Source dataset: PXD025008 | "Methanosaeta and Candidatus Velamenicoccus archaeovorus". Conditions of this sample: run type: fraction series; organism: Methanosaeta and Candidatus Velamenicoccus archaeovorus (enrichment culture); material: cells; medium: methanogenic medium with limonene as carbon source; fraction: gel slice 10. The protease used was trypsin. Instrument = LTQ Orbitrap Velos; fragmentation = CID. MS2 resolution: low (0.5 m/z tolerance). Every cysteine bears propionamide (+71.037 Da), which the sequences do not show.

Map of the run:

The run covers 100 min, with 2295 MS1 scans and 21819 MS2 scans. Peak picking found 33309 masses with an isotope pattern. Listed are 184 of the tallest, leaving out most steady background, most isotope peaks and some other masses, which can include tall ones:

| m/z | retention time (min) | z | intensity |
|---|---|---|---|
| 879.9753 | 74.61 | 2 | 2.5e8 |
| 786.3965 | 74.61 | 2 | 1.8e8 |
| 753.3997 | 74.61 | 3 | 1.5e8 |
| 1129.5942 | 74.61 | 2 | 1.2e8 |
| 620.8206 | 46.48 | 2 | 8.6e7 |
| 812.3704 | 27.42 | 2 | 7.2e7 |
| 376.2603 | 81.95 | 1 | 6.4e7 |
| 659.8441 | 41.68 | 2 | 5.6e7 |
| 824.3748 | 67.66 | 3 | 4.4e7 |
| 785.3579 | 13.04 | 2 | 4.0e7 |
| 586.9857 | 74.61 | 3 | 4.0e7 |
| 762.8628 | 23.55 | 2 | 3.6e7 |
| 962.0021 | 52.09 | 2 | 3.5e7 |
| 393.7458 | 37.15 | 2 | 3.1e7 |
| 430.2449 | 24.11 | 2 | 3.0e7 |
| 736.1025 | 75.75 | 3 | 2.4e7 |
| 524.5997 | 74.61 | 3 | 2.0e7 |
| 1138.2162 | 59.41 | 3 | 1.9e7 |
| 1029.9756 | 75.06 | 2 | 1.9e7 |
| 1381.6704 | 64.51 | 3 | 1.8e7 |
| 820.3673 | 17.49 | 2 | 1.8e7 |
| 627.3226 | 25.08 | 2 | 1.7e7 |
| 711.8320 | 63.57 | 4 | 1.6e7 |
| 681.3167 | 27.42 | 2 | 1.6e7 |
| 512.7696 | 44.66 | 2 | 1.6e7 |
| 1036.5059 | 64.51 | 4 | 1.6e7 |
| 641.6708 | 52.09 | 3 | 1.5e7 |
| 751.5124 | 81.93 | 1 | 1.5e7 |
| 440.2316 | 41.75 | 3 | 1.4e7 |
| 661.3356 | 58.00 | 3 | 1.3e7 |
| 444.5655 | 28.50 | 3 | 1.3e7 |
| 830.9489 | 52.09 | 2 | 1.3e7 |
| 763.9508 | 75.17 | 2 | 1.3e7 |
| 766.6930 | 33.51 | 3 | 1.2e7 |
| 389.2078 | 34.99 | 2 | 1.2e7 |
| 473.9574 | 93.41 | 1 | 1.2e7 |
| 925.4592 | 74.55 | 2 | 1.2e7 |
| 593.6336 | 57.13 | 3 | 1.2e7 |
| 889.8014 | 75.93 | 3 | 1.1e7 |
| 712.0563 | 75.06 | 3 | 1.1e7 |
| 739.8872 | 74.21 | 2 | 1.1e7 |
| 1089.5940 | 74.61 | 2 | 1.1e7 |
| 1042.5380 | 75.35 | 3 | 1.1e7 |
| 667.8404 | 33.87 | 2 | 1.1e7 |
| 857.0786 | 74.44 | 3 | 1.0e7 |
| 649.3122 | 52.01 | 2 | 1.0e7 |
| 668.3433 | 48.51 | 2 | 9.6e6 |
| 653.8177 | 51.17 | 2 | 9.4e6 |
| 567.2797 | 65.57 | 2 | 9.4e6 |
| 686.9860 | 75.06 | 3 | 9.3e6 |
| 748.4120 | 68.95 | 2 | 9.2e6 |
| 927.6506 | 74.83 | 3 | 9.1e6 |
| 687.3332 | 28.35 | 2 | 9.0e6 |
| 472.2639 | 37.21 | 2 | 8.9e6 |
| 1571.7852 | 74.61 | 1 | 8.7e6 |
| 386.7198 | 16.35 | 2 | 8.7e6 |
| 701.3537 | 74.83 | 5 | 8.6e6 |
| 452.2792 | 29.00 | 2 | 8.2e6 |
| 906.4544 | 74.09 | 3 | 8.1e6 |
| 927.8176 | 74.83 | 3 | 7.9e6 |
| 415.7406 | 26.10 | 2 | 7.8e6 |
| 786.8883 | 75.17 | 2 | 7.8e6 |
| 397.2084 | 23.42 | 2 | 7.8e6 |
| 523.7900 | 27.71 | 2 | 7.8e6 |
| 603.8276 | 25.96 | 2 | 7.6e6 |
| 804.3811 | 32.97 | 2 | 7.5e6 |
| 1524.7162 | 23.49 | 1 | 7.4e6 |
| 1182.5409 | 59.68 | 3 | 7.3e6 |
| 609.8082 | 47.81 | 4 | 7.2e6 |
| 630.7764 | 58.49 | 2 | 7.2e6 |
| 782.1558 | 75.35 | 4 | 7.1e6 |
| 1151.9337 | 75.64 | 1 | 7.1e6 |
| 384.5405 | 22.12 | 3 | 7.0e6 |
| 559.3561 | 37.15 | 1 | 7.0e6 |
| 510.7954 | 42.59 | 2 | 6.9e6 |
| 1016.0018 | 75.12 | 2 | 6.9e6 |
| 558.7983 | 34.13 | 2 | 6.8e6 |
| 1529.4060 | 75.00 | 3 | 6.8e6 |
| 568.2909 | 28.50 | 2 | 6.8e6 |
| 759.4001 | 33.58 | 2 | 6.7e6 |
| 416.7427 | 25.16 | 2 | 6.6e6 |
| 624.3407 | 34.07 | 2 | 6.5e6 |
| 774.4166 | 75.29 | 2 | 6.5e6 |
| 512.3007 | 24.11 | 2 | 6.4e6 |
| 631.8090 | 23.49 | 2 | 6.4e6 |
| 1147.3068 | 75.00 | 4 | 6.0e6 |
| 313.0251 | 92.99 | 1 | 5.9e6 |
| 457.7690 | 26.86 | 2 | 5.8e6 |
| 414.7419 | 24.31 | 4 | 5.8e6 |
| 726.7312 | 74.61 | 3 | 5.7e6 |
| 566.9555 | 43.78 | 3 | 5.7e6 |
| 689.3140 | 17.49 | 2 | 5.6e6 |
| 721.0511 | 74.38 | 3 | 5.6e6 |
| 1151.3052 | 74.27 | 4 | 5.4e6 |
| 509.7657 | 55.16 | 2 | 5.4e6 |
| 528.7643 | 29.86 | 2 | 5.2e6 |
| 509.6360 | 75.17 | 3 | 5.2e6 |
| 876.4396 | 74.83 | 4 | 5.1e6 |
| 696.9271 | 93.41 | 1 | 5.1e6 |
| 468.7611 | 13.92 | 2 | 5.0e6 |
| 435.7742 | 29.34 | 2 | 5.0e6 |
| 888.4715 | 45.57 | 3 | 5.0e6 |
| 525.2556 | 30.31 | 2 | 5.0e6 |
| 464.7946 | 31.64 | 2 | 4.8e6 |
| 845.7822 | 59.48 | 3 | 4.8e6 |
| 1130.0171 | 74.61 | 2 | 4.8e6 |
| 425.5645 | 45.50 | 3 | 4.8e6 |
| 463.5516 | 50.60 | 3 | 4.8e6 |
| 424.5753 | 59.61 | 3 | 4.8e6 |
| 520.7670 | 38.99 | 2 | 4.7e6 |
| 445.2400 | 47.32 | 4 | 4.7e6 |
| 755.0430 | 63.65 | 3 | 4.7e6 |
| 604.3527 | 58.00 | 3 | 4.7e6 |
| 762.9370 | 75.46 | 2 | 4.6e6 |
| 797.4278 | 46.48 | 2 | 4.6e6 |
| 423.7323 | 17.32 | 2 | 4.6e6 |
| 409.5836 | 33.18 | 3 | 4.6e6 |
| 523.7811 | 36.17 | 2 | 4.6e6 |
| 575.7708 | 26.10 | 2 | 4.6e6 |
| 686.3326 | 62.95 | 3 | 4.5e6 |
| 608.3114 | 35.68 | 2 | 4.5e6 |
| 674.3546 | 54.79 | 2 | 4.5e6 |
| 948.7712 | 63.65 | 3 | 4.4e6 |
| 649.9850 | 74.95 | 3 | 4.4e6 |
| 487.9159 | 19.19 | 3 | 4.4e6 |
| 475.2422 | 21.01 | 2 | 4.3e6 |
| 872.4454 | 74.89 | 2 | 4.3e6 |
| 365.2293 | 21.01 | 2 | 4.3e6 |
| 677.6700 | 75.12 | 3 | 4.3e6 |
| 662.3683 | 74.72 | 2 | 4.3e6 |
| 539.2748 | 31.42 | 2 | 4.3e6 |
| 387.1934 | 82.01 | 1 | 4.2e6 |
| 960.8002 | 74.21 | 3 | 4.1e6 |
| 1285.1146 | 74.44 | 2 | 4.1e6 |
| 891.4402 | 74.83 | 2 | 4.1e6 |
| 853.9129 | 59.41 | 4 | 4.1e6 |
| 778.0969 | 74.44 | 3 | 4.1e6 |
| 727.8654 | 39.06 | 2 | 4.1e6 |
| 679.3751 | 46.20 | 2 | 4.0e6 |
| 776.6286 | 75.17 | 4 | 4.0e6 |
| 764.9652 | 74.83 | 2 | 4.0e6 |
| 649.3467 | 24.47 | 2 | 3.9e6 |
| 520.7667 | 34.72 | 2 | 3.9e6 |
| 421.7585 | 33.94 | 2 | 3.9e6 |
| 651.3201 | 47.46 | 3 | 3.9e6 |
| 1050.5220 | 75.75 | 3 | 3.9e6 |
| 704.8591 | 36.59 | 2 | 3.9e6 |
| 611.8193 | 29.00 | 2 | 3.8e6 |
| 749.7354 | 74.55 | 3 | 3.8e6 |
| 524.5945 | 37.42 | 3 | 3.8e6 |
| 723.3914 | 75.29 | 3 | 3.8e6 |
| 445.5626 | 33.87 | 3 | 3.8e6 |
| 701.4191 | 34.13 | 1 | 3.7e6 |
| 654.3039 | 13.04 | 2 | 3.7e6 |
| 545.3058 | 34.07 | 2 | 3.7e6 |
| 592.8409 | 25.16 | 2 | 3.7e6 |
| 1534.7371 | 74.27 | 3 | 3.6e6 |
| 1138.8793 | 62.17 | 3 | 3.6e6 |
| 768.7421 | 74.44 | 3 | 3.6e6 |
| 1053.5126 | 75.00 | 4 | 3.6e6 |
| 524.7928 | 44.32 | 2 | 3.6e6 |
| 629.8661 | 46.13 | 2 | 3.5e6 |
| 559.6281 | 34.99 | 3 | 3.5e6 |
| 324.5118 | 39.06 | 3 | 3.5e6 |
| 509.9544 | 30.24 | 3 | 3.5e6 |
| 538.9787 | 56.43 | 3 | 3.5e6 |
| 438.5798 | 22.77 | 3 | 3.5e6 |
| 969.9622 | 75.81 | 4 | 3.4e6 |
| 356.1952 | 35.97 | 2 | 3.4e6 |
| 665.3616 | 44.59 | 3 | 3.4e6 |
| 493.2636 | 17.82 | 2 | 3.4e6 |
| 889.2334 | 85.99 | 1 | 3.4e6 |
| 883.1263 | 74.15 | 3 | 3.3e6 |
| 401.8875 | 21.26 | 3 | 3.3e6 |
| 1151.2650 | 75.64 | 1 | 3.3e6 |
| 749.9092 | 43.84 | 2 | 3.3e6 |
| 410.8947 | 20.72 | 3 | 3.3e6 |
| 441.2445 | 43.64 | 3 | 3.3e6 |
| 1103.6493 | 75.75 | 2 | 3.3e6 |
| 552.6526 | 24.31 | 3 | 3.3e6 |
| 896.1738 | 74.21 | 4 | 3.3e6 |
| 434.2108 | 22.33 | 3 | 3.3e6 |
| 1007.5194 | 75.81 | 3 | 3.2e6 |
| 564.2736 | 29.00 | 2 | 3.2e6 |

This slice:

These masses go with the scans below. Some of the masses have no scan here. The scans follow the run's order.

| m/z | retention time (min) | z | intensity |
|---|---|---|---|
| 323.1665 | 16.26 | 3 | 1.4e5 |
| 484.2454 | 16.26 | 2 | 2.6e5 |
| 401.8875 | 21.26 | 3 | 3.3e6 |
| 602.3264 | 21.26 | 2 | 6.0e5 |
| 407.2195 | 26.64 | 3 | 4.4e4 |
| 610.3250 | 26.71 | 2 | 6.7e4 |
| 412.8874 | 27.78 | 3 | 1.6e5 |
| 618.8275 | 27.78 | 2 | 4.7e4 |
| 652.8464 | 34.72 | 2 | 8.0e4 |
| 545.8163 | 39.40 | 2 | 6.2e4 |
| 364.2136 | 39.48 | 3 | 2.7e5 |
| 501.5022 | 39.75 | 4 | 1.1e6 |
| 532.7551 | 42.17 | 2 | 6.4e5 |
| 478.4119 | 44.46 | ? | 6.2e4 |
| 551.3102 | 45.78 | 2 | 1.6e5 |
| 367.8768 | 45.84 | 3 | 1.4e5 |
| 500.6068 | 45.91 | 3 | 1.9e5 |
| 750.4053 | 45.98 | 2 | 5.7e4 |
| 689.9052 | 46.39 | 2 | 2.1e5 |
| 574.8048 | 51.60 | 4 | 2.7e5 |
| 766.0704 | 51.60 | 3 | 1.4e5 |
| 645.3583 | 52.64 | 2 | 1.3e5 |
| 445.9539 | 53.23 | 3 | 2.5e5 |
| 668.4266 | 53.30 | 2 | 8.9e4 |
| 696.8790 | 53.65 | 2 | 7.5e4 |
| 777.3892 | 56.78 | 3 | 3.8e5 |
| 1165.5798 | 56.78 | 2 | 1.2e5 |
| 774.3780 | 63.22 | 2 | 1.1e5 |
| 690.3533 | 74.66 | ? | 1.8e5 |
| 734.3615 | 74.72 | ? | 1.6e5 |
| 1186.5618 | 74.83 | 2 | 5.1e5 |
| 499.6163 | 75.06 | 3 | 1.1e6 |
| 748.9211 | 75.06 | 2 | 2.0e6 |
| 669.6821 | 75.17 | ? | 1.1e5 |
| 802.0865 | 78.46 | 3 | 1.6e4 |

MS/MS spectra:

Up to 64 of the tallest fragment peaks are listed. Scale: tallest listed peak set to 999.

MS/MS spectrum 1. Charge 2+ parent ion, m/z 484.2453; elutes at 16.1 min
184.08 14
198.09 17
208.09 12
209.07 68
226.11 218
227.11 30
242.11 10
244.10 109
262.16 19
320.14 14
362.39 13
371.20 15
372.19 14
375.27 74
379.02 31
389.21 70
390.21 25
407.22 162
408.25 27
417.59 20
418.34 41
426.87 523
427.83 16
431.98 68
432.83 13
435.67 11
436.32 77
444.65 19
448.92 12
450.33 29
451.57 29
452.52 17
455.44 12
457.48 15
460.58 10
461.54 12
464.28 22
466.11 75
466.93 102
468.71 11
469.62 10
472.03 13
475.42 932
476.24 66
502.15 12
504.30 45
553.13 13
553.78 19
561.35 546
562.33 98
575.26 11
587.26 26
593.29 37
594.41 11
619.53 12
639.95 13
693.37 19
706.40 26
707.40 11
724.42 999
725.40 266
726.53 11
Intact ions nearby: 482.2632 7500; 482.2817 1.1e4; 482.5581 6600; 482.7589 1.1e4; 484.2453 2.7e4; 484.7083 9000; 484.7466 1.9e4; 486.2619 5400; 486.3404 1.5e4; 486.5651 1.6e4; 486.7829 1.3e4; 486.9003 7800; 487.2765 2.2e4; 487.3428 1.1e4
Labelled peaks:
y3+ +LSR	375.27
y4+ +E	504.30
y5+ +G	561.35
y6+ +Y	724.42
y7++ +K	426.87
b2+ +DK	244.10
b3+ +Y	407.22
b4+ +G	464.28
b5+ +E	593.29
b2-H2O+	226.11
b3-H2O+	389.21
a4+	436.32
prec-H2O++	475.42
b3+ isotope	408.25
y5+ isotope	562.33
b5+ isotope	594.41
y6+ isotope	725.40
Likeliest peptide: DKYGELSR
Match confidence: secure

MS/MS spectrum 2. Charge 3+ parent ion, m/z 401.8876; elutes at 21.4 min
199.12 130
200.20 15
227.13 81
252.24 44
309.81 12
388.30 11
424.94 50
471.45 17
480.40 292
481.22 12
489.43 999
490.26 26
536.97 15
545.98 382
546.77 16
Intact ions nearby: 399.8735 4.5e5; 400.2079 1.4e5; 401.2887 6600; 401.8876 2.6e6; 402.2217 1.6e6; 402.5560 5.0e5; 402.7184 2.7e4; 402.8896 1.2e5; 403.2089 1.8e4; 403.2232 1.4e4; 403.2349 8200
Labelled peaks:
y4++	252.24
y7++ +TED	424.94
y8++ +E	489.43
y9++ +I	545.98
b2+ +II	227.13
y8-H2O++	480.40
a2+	199.12
Likeliest peptide: IIETEDDKKL
Match confidence: secure

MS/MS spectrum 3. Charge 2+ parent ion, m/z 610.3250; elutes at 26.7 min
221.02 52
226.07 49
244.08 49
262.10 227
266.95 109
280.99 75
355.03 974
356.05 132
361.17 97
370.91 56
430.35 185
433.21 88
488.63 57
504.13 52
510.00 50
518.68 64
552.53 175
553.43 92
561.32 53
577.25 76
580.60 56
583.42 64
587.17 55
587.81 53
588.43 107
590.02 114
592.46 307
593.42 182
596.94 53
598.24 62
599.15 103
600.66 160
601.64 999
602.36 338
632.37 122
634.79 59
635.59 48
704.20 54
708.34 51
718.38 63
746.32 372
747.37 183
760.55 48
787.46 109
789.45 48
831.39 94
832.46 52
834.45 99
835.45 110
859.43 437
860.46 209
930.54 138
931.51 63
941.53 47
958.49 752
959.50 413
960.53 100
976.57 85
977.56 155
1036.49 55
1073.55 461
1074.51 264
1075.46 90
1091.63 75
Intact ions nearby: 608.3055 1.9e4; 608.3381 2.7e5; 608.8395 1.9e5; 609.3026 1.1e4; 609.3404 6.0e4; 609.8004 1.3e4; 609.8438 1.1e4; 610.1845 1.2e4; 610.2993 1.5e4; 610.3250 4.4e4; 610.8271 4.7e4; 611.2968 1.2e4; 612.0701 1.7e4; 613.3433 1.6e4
Labelled peaks:
y2+ +DK	262.10
y3+ +V	361.17
y5+ +NL	588.43
y8+ +AGA	787.46
b3+ +RFE	433.21
b4+ +A	504.13
b5+ +G	561.32
b6+ +A	632.37
b7+ +N	746.32
b8+ +L	859.43
b8++	430.35
b9+ +V	958.49
b10+ +D	1073.55
y2-H2O+	244.08
b9-NH3+	941.53
a7+	718.38
a8+	831.39
a9+	930.54
prec-H2O++	601.64
b7+ isotope	747.37
b8+ isotope	860.46
b9+ isotope	959.50
b10+ isotope	1074.51
Likeliest peptide: RFEAGANLVDK
Match confidence: secure

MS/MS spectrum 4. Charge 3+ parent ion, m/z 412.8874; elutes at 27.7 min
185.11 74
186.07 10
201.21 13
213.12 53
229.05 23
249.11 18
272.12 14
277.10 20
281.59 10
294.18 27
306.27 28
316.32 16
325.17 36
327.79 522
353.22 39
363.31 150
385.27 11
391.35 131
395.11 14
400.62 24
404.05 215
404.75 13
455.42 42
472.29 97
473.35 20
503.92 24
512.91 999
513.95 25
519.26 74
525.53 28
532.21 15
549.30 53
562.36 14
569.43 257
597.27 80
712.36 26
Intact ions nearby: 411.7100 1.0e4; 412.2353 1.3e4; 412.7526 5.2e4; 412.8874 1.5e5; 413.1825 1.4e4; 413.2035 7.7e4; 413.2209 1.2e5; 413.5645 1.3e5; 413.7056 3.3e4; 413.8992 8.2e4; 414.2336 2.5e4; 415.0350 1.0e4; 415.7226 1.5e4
Labelled peaks:
y5+	562.36
y8++ +AFE	455.42
y9++ +D	512.91
y10++ +L	569.43
b2+ +VL	213.12
a2+	185.11
Likeliest peptide: VLDAFESEKAK
Match confidence: probable

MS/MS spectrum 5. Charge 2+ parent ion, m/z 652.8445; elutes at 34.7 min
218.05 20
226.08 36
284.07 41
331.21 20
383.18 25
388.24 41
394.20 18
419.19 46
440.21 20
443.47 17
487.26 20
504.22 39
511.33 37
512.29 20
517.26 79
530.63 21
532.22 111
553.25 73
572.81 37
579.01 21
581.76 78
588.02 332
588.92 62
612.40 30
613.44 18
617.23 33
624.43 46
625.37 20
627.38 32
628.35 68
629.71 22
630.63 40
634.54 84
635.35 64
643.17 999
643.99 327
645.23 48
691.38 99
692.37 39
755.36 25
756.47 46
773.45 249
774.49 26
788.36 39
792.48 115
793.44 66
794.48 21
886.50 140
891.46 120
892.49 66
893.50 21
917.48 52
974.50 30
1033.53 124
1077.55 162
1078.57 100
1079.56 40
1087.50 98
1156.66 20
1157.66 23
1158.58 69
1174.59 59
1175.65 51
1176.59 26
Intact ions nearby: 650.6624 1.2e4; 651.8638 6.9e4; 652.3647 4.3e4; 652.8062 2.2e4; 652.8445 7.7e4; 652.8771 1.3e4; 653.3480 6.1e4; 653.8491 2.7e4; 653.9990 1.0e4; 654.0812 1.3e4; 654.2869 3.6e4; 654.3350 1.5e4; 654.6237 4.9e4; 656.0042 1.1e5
Labelled peaks:
y2+ +AK	218.05
y3+ +I	331.21
y4+ +G	388.24
y5+ +E	517.26
y7+ +QQ	773.45
y8+ +I	886.50
y9+ +F	1033.53
y10++ +E	581.76
b4+	419.19
b5+ +I	532.22
b7+ +QQ	788.36
b8+ +E	917.48
b9+ +G	974.50
b10+ +I	1087.50
b11+ +A	1158.58
y6-H2O+	627.38
y6-NH3+	628.35
y7-H2O+	755.36
y7-NH3+	756.47
a5+	504.22
y7+ isotope	774.49
Likeliest peptide: AAEFIQQEGIAK
Match confidence: secure

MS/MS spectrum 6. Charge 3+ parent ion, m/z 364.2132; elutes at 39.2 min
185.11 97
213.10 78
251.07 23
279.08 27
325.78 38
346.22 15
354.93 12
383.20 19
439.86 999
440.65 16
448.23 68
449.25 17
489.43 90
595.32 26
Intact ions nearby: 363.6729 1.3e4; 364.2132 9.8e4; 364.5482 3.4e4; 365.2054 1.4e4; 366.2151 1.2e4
Labelled peaks:
y5++	325.78
y7++ +ID	439.86
y8++ +V	489.43
b2+ +LV	213.10
a2+	185.11
Likeliest peptide: LVIDFEAKR
Match confidence: probable

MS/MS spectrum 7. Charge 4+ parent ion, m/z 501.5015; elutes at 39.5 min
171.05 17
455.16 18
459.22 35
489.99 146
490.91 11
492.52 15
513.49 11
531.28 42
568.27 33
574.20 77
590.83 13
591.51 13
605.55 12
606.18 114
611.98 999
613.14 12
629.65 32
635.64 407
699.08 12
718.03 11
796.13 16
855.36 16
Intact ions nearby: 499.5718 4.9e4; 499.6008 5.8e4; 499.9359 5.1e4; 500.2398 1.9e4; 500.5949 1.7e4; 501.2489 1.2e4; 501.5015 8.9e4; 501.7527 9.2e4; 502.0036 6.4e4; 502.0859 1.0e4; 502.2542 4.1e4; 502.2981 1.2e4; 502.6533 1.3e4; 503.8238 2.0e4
Labelled peaks:
y8++	489.99
y14+++	531.28
y15+++ +E	574.20
y16+++ +I	611.98
y17+++ +A	635.64
y4-H2O+	459.22
Likeliest peptide: VAIEGHTDSDPIKYSGWK
Match confidence: probable

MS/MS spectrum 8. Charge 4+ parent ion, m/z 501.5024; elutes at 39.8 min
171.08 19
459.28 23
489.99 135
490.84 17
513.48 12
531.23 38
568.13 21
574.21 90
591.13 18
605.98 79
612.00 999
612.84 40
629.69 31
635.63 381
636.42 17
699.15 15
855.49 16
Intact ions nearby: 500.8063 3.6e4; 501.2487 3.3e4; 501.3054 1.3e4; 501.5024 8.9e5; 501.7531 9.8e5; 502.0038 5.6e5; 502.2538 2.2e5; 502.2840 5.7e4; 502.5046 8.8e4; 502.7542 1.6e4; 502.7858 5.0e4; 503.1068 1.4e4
The same precursor as scan 7 and at about the same time. The peaks in common include that scan's y8++, y14+++, y15+++, y16+++ and y17+++.
Labelled peaks:
y8++	489.99
y14+++	531.23
y15+++ +E	574.21
y16+++ +I	612.00
y17+++ +A	635.63
b2+ +VA	171.08
y4-H2O+	459.28
y15-H2O+++	568.13
Likeliest peptide: VAIEGHTDSDPIKYSGWK
Match confidence: probable

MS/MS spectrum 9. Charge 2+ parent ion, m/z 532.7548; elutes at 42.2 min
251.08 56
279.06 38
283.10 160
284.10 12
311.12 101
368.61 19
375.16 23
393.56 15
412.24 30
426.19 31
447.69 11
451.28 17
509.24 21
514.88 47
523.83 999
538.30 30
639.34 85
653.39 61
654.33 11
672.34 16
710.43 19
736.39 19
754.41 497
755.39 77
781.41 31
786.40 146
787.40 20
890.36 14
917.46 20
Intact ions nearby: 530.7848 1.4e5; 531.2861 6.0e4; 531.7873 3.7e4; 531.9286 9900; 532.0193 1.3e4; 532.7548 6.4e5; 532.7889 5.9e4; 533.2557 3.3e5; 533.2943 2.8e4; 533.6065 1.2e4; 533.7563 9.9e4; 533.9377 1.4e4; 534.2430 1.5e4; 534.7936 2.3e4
Labelled peaks:
y3+ +YLR	451.28
y4+ +S	538.30
y5+ +D	653.39
y6+ +T	754.41
y7+ +Y	917.46
b2+ +FY	311.12
b3+ +T	412.24
y6-H2O+	736.39
b4-H2O+	509.24
a2+	283.10
prec-H2O++	523.83
y5+ isotope	654.33
y6+ isotope	755.39
Likeliest peptide: FYTDSYLR
Match confidence: secure

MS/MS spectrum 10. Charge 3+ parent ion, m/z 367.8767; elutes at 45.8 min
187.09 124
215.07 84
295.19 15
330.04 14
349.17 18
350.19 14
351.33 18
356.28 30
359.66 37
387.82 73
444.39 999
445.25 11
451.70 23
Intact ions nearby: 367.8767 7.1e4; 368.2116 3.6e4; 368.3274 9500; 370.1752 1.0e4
Labelled peaks:
y7++	387.82
y8++ +L	444.39
b2+ +DV	215.07
a2+ or y2-NH3+	187.09
Likeliest peptide: DVLDLVDKGK
Match confidence: probable

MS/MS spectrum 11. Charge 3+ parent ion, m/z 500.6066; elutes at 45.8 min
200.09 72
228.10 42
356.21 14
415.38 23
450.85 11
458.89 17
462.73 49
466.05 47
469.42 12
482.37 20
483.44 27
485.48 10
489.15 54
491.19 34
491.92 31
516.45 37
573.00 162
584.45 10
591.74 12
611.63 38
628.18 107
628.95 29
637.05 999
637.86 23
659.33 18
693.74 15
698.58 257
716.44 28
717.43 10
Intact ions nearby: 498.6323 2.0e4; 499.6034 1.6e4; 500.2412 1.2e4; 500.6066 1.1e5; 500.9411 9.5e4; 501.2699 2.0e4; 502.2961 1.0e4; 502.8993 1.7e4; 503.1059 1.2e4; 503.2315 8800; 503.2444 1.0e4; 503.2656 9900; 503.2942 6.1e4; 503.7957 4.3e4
Labelled peaks:
y8++	516.45
y9++ +I	573.00
y10++ +Q	637.05
y11+++ +I	462.73
b2+ +NI	228.10
y3-NH3+	415.38
a2+	200.09
y10-H2O++ or y10-NH3++	628.18
Likeliest peptide: NIQIDLEIEKER
Match confidence: probable

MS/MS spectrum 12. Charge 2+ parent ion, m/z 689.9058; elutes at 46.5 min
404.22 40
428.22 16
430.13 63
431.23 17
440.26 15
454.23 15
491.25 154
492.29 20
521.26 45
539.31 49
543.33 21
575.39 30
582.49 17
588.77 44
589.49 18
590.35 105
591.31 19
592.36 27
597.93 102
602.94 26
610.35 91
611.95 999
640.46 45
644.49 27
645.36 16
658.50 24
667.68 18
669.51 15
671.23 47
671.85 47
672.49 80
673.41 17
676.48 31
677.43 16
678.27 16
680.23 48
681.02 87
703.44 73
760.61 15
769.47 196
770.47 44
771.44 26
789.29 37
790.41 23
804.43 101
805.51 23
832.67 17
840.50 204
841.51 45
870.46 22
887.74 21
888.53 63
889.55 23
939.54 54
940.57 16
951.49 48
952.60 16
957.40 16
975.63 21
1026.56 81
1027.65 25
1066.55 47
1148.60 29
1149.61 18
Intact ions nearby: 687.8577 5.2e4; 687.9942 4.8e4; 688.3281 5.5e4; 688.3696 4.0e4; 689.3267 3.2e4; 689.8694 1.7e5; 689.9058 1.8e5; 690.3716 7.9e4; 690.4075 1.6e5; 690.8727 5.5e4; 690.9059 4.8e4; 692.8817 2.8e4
Labelled peaks:
y6+	672.49
y7+ +P	769.47
y8+ +A	840.50
y9+ +V	939.54
y10+ +S	1026.56
y12++ +PV	611.95
b6+	539.31
b7+ +A	610.35
b6-H2O+	521.26
b7-H2O+	592.36
prec-H2O++	681.02
y6+ isotope	673.41
y7+ isotope	770.47
y8+ isotope	841.51
y9+ isotope	940.57
y10+ isotope	1027.65
Likeliest peptide: GVPVSVAPIVVEGR
Match confidence: probable

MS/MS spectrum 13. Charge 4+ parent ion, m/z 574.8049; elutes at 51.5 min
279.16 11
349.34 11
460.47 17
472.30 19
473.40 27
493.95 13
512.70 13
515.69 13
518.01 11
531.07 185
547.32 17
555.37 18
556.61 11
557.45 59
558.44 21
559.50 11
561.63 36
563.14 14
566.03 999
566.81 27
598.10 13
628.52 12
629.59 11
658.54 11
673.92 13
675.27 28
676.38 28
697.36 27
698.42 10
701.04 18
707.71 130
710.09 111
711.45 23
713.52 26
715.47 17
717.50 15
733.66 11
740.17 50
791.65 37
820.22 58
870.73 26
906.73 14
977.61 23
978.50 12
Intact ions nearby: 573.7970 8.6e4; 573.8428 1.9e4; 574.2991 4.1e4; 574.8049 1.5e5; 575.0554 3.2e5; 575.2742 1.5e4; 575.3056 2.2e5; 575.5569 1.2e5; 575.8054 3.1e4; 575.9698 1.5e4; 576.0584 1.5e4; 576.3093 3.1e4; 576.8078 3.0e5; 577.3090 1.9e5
Labelled peaks:
y5+	557.45
b13++	710.09
b15++ +YG	820.22
b16++ +T	870.73
y19-H2O+++	707.71
y5+ isotope	558.44
Likeliest peptide: ASPHLVEGLHVDYYGTPTVLK
Match confidence: secure

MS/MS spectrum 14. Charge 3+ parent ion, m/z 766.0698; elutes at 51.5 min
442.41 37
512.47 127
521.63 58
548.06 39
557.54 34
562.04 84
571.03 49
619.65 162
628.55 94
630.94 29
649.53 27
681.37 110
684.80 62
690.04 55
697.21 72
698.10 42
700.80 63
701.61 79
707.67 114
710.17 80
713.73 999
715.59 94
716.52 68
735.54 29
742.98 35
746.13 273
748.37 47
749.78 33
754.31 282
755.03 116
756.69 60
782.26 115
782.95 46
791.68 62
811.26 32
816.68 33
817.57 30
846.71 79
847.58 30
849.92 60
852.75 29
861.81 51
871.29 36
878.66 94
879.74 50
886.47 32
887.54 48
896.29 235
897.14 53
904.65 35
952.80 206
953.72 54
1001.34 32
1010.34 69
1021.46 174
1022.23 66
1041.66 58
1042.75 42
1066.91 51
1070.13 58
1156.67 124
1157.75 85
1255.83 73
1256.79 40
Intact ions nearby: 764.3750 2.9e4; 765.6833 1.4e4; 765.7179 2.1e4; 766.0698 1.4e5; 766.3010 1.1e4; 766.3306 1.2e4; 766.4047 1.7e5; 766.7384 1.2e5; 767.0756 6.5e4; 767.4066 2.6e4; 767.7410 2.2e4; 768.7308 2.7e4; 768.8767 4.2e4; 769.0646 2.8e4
Labelled peaks:
y5+	557.54
y7+ +GT	715.59
y8+ +Y	878.66
y10+ +DY	1156.67
y14++	782.26
y15++ +E	846.71
y16++ +V	896.29
y17++ +L	952.80
y18++ +H	1021.46
y18+++	681.37
y19+++ +P	713.73
b9+	904.65
b11++ +HV	571.03
b13++ +DY	710.17
y4-H2O+	442.41
b10-H2O++	512.47
b11-H2O++	562.04
b12-H2O++ or y11-H2O++	619.65
y11++ or b12++	628.55
y8+ isotope	879.74
y10+ isotope	1157.75
Likeliest peptide: ASPHLVEGLHVDYYGTPTVLK
Match confidence: secure

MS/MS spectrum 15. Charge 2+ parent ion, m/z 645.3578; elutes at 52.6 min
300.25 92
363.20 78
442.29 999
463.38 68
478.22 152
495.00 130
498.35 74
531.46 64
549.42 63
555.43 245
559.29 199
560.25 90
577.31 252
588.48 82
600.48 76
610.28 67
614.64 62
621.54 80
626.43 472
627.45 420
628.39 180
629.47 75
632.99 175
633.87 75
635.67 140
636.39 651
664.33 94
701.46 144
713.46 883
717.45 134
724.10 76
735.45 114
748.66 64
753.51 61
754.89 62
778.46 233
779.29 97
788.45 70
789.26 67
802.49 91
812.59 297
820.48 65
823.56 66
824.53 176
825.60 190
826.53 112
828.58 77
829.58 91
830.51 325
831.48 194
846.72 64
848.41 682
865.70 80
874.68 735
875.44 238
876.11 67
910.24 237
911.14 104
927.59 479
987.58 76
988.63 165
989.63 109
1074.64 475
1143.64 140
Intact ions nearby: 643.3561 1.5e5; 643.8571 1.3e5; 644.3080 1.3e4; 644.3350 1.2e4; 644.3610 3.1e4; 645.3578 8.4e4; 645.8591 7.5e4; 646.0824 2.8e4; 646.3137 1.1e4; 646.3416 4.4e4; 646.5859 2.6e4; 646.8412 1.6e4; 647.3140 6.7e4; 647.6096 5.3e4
Labelled peaks:
y4+	442.29
y5+ +I	555.43
y6+ +A	626.43
y7+ +S	713.46
y8+ +V	812.59
y9+ +D	927.59
y10+ +F	1074.64
y11++ +T	588.48
b3+ +NTF	363.20
b4+ +D	478.22
b5+ +V	577.31
b6+ +S	664.33
b7+ +A	735.45
b8+ +I	848.41
b11+ +PVV	1143.64
b5-H2O+	559.29
b8-H2O+	830.51
a5+	549.42
a8+	820.48
prec-H2O++	636.39
b8-H2O+ isotope	831.48
Likeliest peptide: NTFDVSAIPVVK
Match confidence: secure

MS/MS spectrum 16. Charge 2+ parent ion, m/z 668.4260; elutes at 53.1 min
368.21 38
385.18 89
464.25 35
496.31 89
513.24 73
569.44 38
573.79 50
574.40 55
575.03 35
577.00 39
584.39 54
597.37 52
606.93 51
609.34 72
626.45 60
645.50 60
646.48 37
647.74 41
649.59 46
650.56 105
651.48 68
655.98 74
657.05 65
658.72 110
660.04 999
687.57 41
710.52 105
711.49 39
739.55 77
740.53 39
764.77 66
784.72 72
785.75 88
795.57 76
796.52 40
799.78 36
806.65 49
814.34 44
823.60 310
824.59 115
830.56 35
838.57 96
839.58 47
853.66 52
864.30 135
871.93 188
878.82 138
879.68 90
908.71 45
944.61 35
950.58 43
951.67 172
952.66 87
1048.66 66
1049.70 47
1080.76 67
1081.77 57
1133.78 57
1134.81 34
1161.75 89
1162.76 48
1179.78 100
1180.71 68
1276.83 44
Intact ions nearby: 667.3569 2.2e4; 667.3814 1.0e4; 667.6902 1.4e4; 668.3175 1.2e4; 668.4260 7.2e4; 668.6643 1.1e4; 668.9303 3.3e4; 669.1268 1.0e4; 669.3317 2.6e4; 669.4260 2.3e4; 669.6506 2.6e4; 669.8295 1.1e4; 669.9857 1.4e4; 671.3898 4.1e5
Labelled peaks:
y4+	513.24
y5+ +L	626.45
y6+ +I	739.55
y7+ +V	838.57
y8+ +I	951.67
y9+ +E	1080.76
y10+ +V	1179.78
b3+ +RVE	385.18
b5+ +IV	597.37
b6+ +I	710.52
b7+ +L	823.60
b9+ +PQ	1048.66
b10+ +L	1161.75
y4-NH3+	496.31
y5-NH3+	609.34
b3-NH3+	368.21
a5+	569.44
a7+	795.57
a10+	1133.78
b6+ isotope	711.49
y6+ isotope	740.53
b7+ isotope	824.59
y7+ isotope	839.58
y8+ isotope	952.66
b9+ isotope	1049.70
y9+ isotope	1081.77
y10+ isotope	1180.71
Likeliest peptide: RVEIVILPQLR
Match confidence: secure

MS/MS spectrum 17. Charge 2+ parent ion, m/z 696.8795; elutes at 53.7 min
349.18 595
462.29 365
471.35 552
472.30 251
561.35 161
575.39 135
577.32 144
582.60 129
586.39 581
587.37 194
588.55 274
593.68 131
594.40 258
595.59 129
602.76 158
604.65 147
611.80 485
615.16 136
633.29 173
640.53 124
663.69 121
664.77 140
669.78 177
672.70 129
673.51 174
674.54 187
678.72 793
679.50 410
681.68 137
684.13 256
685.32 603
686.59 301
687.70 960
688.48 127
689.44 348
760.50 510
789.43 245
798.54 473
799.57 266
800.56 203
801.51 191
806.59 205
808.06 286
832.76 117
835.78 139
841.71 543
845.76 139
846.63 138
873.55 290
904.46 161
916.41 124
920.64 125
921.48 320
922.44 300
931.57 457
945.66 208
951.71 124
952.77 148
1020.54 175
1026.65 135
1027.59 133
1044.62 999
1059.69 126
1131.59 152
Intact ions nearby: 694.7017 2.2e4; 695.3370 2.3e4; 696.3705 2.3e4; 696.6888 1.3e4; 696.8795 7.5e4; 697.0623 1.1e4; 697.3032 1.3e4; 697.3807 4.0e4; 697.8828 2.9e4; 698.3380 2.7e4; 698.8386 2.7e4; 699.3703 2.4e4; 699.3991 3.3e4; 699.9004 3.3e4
Labelled peaks:
y3+ +SSR	349.18
y4+ +L	462.29
y5+ +I	575.39
y6+ +N	689.44
y7+ +A	760.50
y8+ +L	873.55
y9+ +M(+15.99)	1020.54
y10++ +T	561.35
y11++ +T	611.80
b6+	633.29
b9+ +ANI	931.57
b10+ +L	1044.62
b11+ +S	1131.59
b10-H2O+	1026.65
prec-H2O++	687.70
Likeliest peptide: AVTTM(+15.99)LANILSSR
Match confidence: secure

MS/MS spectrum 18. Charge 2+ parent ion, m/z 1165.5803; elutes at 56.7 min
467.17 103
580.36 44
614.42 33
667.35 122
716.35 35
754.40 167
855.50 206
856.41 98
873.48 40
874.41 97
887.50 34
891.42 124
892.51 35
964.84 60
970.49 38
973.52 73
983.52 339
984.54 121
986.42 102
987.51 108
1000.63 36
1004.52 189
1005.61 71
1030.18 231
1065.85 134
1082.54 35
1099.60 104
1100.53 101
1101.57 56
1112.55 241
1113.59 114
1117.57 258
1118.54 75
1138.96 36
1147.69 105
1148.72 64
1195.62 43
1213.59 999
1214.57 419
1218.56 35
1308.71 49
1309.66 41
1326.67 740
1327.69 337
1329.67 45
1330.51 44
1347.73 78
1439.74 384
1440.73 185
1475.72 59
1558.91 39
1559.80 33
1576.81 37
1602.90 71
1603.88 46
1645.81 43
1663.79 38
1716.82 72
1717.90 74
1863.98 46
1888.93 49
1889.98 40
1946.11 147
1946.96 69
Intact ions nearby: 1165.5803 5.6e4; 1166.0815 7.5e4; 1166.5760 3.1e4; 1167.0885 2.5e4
Labelled peaks:
y3+ +YER	467.17
y4+ +L	580.36
y5+ +S	667.35
y6+ +S	754.40
y7+ +T	855.50
y8+ +Q	983.52
y9+ +E	1112.55
y10+ +T	1213.59
y11+ +I	1326.67
y12+ +I	1439.74
y13+ +Y	1602.90
y14+ +N	1716.82
y16+ +GD	1888.93
y17+ +G	1946.11
y17++	973.52
y18++ +I	1030.18
y19++ +A	1065.85
b7+	614.42
b9+ +NY	891.42
b10+ +I	1004.52
b11+ +I	1117.57
b12+ +T	1218.56
b13+ +E	1347.73
b14+ +Q	1475.72
b15+ +T	1576.81
b16+ +S	1663.79
b18+ +SL	1863.98
y10-H2O+	1195.62
y11-H2O+	1308.71
b9-H2O+	873.48
b9-NH3+	874.41
b10-H2O+	986.42
b10-NH3+	987.51
b11-H2O+	1099.60
b13-H2O+	1329.67
b15-H2O+	1558.91
b16-H2O+	1645.81
y7+ isotope	856.41
b9+ isotope	892.51
y8+ isotope	984.54
b10+ isotope	1005.61
y9+ isotope	1113.59
b11+ isotope	1118.54
y10+ isotope	1214.57
y11+ isotope	1327.69
b13-H2O+ isotope	1330.51
y12+ isotope	1440.73
y13+ isotope	1603.88
y14+ isotope	1717.90
y16+ isotope	1889.98
y17+ isotope	1946.96
Likeliest peptide: VTAIGGDNYIITEQTSSLYER
Match confidence: secure

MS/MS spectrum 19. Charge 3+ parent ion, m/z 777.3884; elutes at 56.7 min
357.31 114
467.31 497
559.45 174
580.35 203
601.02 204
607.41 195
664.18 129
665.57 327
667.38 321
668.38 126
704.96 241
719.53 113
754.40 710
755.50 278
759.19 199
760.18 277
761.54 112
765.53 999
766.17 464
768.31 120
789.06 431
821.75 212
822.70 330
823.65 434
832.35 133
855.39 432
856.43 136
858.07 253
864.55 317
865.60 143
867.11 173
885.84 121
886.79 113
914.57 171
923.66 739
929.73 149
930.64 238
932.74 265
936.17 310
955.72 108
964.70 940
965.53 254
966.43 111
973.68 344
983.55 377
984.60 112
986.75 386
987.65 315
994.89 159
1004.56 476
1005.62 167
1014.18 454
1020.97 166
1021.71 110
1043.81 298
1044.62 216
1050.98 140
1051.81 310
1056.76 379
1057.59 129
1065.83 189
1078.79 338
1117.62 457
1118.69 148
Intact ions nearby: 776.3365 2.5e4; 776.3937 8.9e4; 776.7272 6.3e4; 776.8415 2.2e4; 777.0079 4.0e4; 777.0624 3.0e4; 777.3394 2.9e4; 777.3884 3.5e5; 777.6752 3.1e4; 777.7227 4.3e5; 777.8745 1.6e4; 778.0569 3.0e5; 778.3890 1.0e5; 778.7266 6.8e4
The same neutral mass as scan 18, in a different charge state and at about the same time. The peaks in common include that scan's y3+, y4+, y5+, y6+, y7+, y8+, y17++ and y19++.
Labelled peaks:
y3+ +YER	467.31
y4+ +L	580.35
y5+ +S	667.38
y6+ +S	754.40
y7+ +T	855.39
y8+ +Q	983.55
y10++ +TE	607.41
y11++ +I	664.18
y17++	973.68
y19++ +AI	1065.83
b10+	1004.56
b11+ +I	1117.62
b11++	559.45
b15++	789.06
b18++ +SSL	932.74
b19++ +Y	1014.18
b20++ +E	1078.79
b12-H2O++	601.02
b13-H2O++	665.57
b16-H2O++	823.65
b17-H2O++	867.11
b18-H2O++	923.66
a4+	357.31
y5+ isotope	668.38
y6+ isotope	755.50
y7+ isotope	856.43
y8+ isotope	984.60
b10+ isotope	1005.62
b11+ isotope	1118.69
Likeliest peptide: VTAIGGDNYIITEQTSSLYER
Match confidence: secure

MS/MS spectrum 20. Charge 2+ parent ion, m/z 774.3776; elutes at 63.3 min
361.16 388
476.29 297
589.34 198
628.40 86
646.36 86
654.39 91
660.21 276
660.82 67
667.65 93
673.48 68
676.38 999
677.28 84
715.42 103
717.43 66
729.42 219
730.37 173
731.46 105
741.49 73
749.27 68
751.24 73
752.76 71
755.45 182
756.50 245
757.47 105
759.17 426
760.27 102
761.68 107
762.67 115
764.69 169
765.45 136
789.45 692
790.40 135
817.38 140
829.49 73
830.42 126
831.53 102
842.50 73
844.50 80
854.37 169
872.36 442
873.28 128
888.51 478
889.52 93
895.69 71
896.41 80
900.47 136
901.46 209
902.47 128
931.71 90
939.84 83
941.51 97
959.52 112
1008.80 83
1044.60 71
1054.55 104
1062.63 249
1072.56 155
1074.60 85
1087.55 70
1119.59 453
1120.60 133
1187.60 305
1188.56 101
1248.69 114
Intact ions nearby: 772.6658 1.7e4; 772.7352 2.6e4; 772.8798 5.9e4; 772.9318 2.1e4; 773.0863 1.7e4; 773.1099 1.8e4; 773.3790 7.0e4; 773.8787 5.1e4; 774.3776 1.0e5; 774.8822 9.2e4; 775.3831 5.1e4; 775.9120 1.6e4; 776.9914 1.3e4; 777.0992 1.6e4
Labelled peaks:
y2+ +WR	361.16
y3+ +D	476.29
y4+ +L	589.34
y5+ +S	676.38
y6+ +I	789.45
y7+ +V	888.51
y8+ +C	1062.63
y9+ +G	1119.59
y10+ +E	1248.69
y11++ +A	660.82
b6+	660.21
b8+ +VI	872.36
b9+ +S	959.52
b10+ +L	1072.56
b11+ +D	1187.60
b7-H2O+	741.49
b8-H2O+	854.37
b9-H2O+	941.51
b10-H2O+	1054.55
y5+ isotope	677.28
y6+ isotope	790.40
b8+ isotope	873.28
y7+ isotope	889.52
y9+ isotope	1120.60
b11+ isotope	1188.56
Likeliest peptide: IDAEGCVISLDWR
Match confidence: secure

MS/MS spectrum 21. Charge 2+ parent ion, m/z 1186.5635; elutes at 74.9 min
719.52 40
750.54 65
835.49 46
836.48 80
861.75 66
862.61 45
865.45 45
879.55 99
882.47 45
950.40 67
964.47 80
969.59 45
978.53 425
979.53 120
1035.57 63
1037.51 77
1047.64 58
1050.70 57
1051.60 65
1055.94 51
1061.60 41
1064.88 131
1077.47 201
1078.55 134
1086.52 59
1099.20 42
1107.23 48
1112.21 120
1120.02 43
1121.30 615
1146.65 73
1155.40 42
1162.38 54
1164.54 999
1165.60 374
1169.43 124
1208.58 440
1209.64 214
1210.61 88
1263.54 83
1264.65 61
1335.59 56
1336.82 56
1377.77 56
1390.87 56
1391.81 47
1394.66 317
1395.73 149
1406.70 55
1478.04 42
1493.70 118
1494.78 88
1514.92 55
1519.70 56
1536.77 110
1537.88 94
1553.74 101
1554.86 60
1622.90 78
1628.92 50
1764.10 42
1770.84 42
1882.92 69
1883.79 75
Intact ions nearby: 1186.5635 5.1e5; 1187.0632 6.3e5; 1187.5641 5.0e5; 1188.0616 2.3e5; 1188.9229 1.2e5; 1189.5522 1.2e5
Labelled peaks:
y10+	1208.58
y12+ +GE	1394.66
y13+ +V	1493.70
b7+	879.55
b8+ +V	978.53
b9+ +G	1035.57
b10+ +E	1164.54
b13+ +PEY	1553.74
b16+ +SEI	1882.92
y8-H2O+	964.47
b10-H2O+	1146.65
b13-NH3+	1536.77
b19-H2O++	1112.21
b19++ or y19-H2O++	1121.30
b8+ isotope	979.53
b10+ isotope	1165.60
y10+ isotope	1209.64
y12+ isotope	1395.73
y13+ isotope	1494.78
b13-NH3+ isotope	1537.88
b13+ isotope	1554.86
b16+ isotope	1883.79
Likeliest peptide: ITDKYEEVGEPEYSEIMNLI
Match confidence: secure

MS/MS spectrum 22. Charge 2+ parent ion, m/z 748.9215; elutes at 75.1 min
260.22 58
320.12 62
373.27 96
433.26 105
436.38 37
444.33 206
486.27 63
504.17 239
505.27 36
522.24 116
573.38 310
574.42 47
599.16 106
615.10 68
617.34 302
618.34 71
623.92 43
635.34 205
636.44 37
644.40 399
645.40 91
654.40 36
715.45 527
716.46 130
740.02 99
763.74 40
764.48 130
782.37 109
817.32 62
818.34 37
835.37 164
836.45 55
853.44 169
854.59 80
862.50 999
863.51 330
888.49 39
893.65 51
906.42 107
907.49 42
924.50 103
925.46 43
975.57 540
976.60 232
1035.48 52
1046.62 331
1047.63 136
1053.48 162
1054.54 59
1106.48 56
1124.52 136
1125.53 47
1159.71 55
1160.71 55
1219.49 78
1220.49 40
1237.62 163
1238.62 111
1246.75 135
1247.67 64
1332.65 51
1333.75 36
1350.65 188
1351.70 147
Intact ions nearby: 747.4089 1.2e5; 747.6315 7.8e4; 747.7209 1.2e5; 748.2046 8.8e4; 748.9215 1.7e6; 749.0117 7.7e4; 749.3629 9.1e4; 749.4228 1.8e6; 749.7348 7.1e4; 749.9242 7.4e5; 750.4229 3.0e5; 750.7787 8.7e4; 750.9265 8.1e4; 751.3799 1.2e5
Labelled peaks:
y2+ +LK	260.22
y3+ +L	373.27
y4+ +A	444.33
y5+ +E	573.38
y6+ +A	644.40
y7+ +A	715.45
y8+ +F	862.50
y9+ +L	975.57
y10+ +A	1046.62
y11+ +L	1159.71
y12+ +S	1246.75
y12++	623.92
b5+	522.24
b6+ +L	635.34
b7+ +F	782.37
b8+ +A	853.44
b9+ +A	924.50
b10+ +E	1053.48
b11+ +A	1124.52
b12+ +L	1237.62
b13+ +L	1350.65
b3-H2O+	320.12
b4-H2O+	433.26
b5-H2O+	504.17
b6-H2O+	617.34
b7-H2O+	764.48
b8-H2O+	835.37
b9-H2O+	906.42
b10-H2O+	1035.48
b11-H2O+	1106.48
b13-H2O+	1332.65
prec-H2O++	740.02
y5+ isotope	574.42
b6+ isotope	636.44
y6+ isotope	645.40
y7+ isotope	716.46
b8+ isotope	854.59
y8+ isotope	863.51
b9+ isotope	925.46
y9+ isotope	976.60
y10+ isotope	1047.63
b10+ isotope	1054.54
b11+ isotope	1125.53
b12+ isotope	1238.62
y12+ isotope	1247.67
b13-H2O+ isotope	1333.75
b13+ isotope	1351.70
Likeliest peptide: SYSLALFAAEALLK
Match confidence: secure

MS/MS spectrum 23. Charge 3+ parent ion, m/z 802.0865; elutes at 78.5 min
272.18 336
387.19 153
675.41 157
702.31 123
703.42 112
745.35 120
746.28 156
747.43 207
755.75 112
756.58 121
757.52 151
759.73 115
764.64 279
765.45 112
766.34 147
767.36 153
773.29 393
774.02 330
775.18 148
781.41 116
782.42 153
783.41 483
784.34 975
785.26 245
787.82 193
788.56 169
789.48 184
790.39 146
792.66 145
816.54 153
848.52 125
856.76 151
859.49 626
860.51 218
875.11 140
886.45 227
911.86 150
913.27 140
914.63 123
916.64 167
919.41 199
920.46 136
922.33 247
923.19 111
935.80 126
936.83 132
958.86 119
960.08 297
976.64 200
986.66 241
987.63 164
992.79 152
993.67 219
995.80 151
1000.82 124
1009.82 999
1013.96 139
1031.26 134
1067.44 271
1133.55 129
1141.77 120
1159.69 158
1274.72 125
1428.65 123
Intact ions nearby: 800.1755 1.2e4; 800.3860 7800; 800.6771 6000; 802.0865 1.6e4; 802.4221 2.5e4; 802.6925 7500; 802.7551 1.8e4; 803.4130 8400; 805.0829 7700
Labelled peaks:
y2+ +PR	272.18
y3+ +D	387.19
y6+ +NFV	747.43
y8+ +TA	919.41
y9+ +G	976.64
y15++	745.35
y16++ +G	773.29
y19++ +LIA	922.33
y20++ +F	995.80
b6+	675.41
b7+ +I	788.56
b8+ +A	859.49
b9+ +G	916.64
b12+ +ATA	1159.69
b19++	886.45
b20++ +F	960.08
b21++ +V	1009.82
b22++ +D	1067.44
b21-H2O++	1000.82
b8+ isotope	860.51
y8+ isotope	920.46
Likeliest peptide: DAVEFLIAGATAVAVGTANFVDPR
Match confidence: secure

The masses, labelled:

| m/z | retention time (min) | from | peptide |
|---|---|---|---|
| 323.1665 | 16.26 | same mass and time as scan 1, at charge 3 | DKYGELSR |
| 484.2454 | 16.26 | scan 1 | DKYGELSR |
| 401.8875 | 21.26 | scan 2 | IIETEDDKKL |
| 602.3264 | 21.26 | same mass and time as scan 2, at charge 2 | IIETEDDKKL |
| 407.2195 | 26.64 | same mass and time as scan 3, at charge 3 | RFEAGANLVDK |
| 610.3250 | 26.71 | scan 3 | RFEAGANLVDK |
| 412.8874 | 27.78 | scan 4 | VLDAFESEKAK |
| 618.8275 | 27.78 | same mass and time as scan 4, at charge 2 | VLDAFESEKAK |
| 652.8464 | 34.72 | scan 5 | AAEFIQQEGIAK |
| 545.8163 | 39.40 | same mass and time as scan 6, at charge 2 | LVIDFEAKR |
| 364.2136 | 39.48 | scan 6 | LVIDFEAKR |
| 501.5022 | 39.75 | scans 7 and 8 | VAIEGHTDSDPIKYSGWK |
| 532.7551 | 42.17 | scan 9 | FYTDSYLR |
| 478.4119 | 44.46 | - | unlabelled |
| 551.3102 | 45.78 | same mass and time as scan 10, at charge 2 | DVLDLVDKGK |
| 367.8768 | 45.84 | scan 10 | DVLDLVDKGK |
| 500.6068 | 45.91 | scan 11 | NIQIDLEIEKER |
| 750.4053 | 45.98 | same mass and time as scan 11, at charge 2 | NIQIDLEIEKER |
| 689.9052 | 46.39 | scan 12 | GVPVSVAPIVVEGR |
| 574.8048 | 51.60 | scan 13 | ASPHLVEGLHVDYYGTPTVLK |
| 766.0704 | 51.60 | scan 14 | ASPHLVEGLHVDYYGTPTVLK |
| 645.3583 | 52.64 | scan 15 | NTFDVSAIPVVK |
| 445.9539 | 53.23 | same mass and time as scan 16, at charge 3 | RVEIVILPQLR |
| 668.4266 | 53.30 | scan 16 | RVEIVILPQLR |
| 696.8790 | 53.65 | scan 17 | AVTTM(+15.99)LANILSSR |
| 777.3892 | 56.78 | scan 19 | VTAIGGDNYIITEQTSSLYER |
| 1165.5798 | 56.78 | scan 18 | VTAIGGDNYIITEQTSSLYER |
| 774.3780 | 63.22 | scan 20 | IDAEGCVISLDWR |
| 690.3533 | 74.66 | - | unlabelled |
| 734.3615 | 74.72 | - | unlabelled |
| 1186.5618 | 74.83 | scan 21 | ITDKYEEVGEPEYSEIMNLI |
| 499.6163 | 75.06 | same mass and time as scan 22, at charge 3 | SYSLALFAAEALLK |
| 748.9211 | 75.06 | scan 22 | SYSLALFAAEALLK |
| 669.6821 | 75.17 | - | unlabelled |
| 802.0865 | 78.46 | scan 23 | DAVEFLIAGATAVAVGTANFVDPR |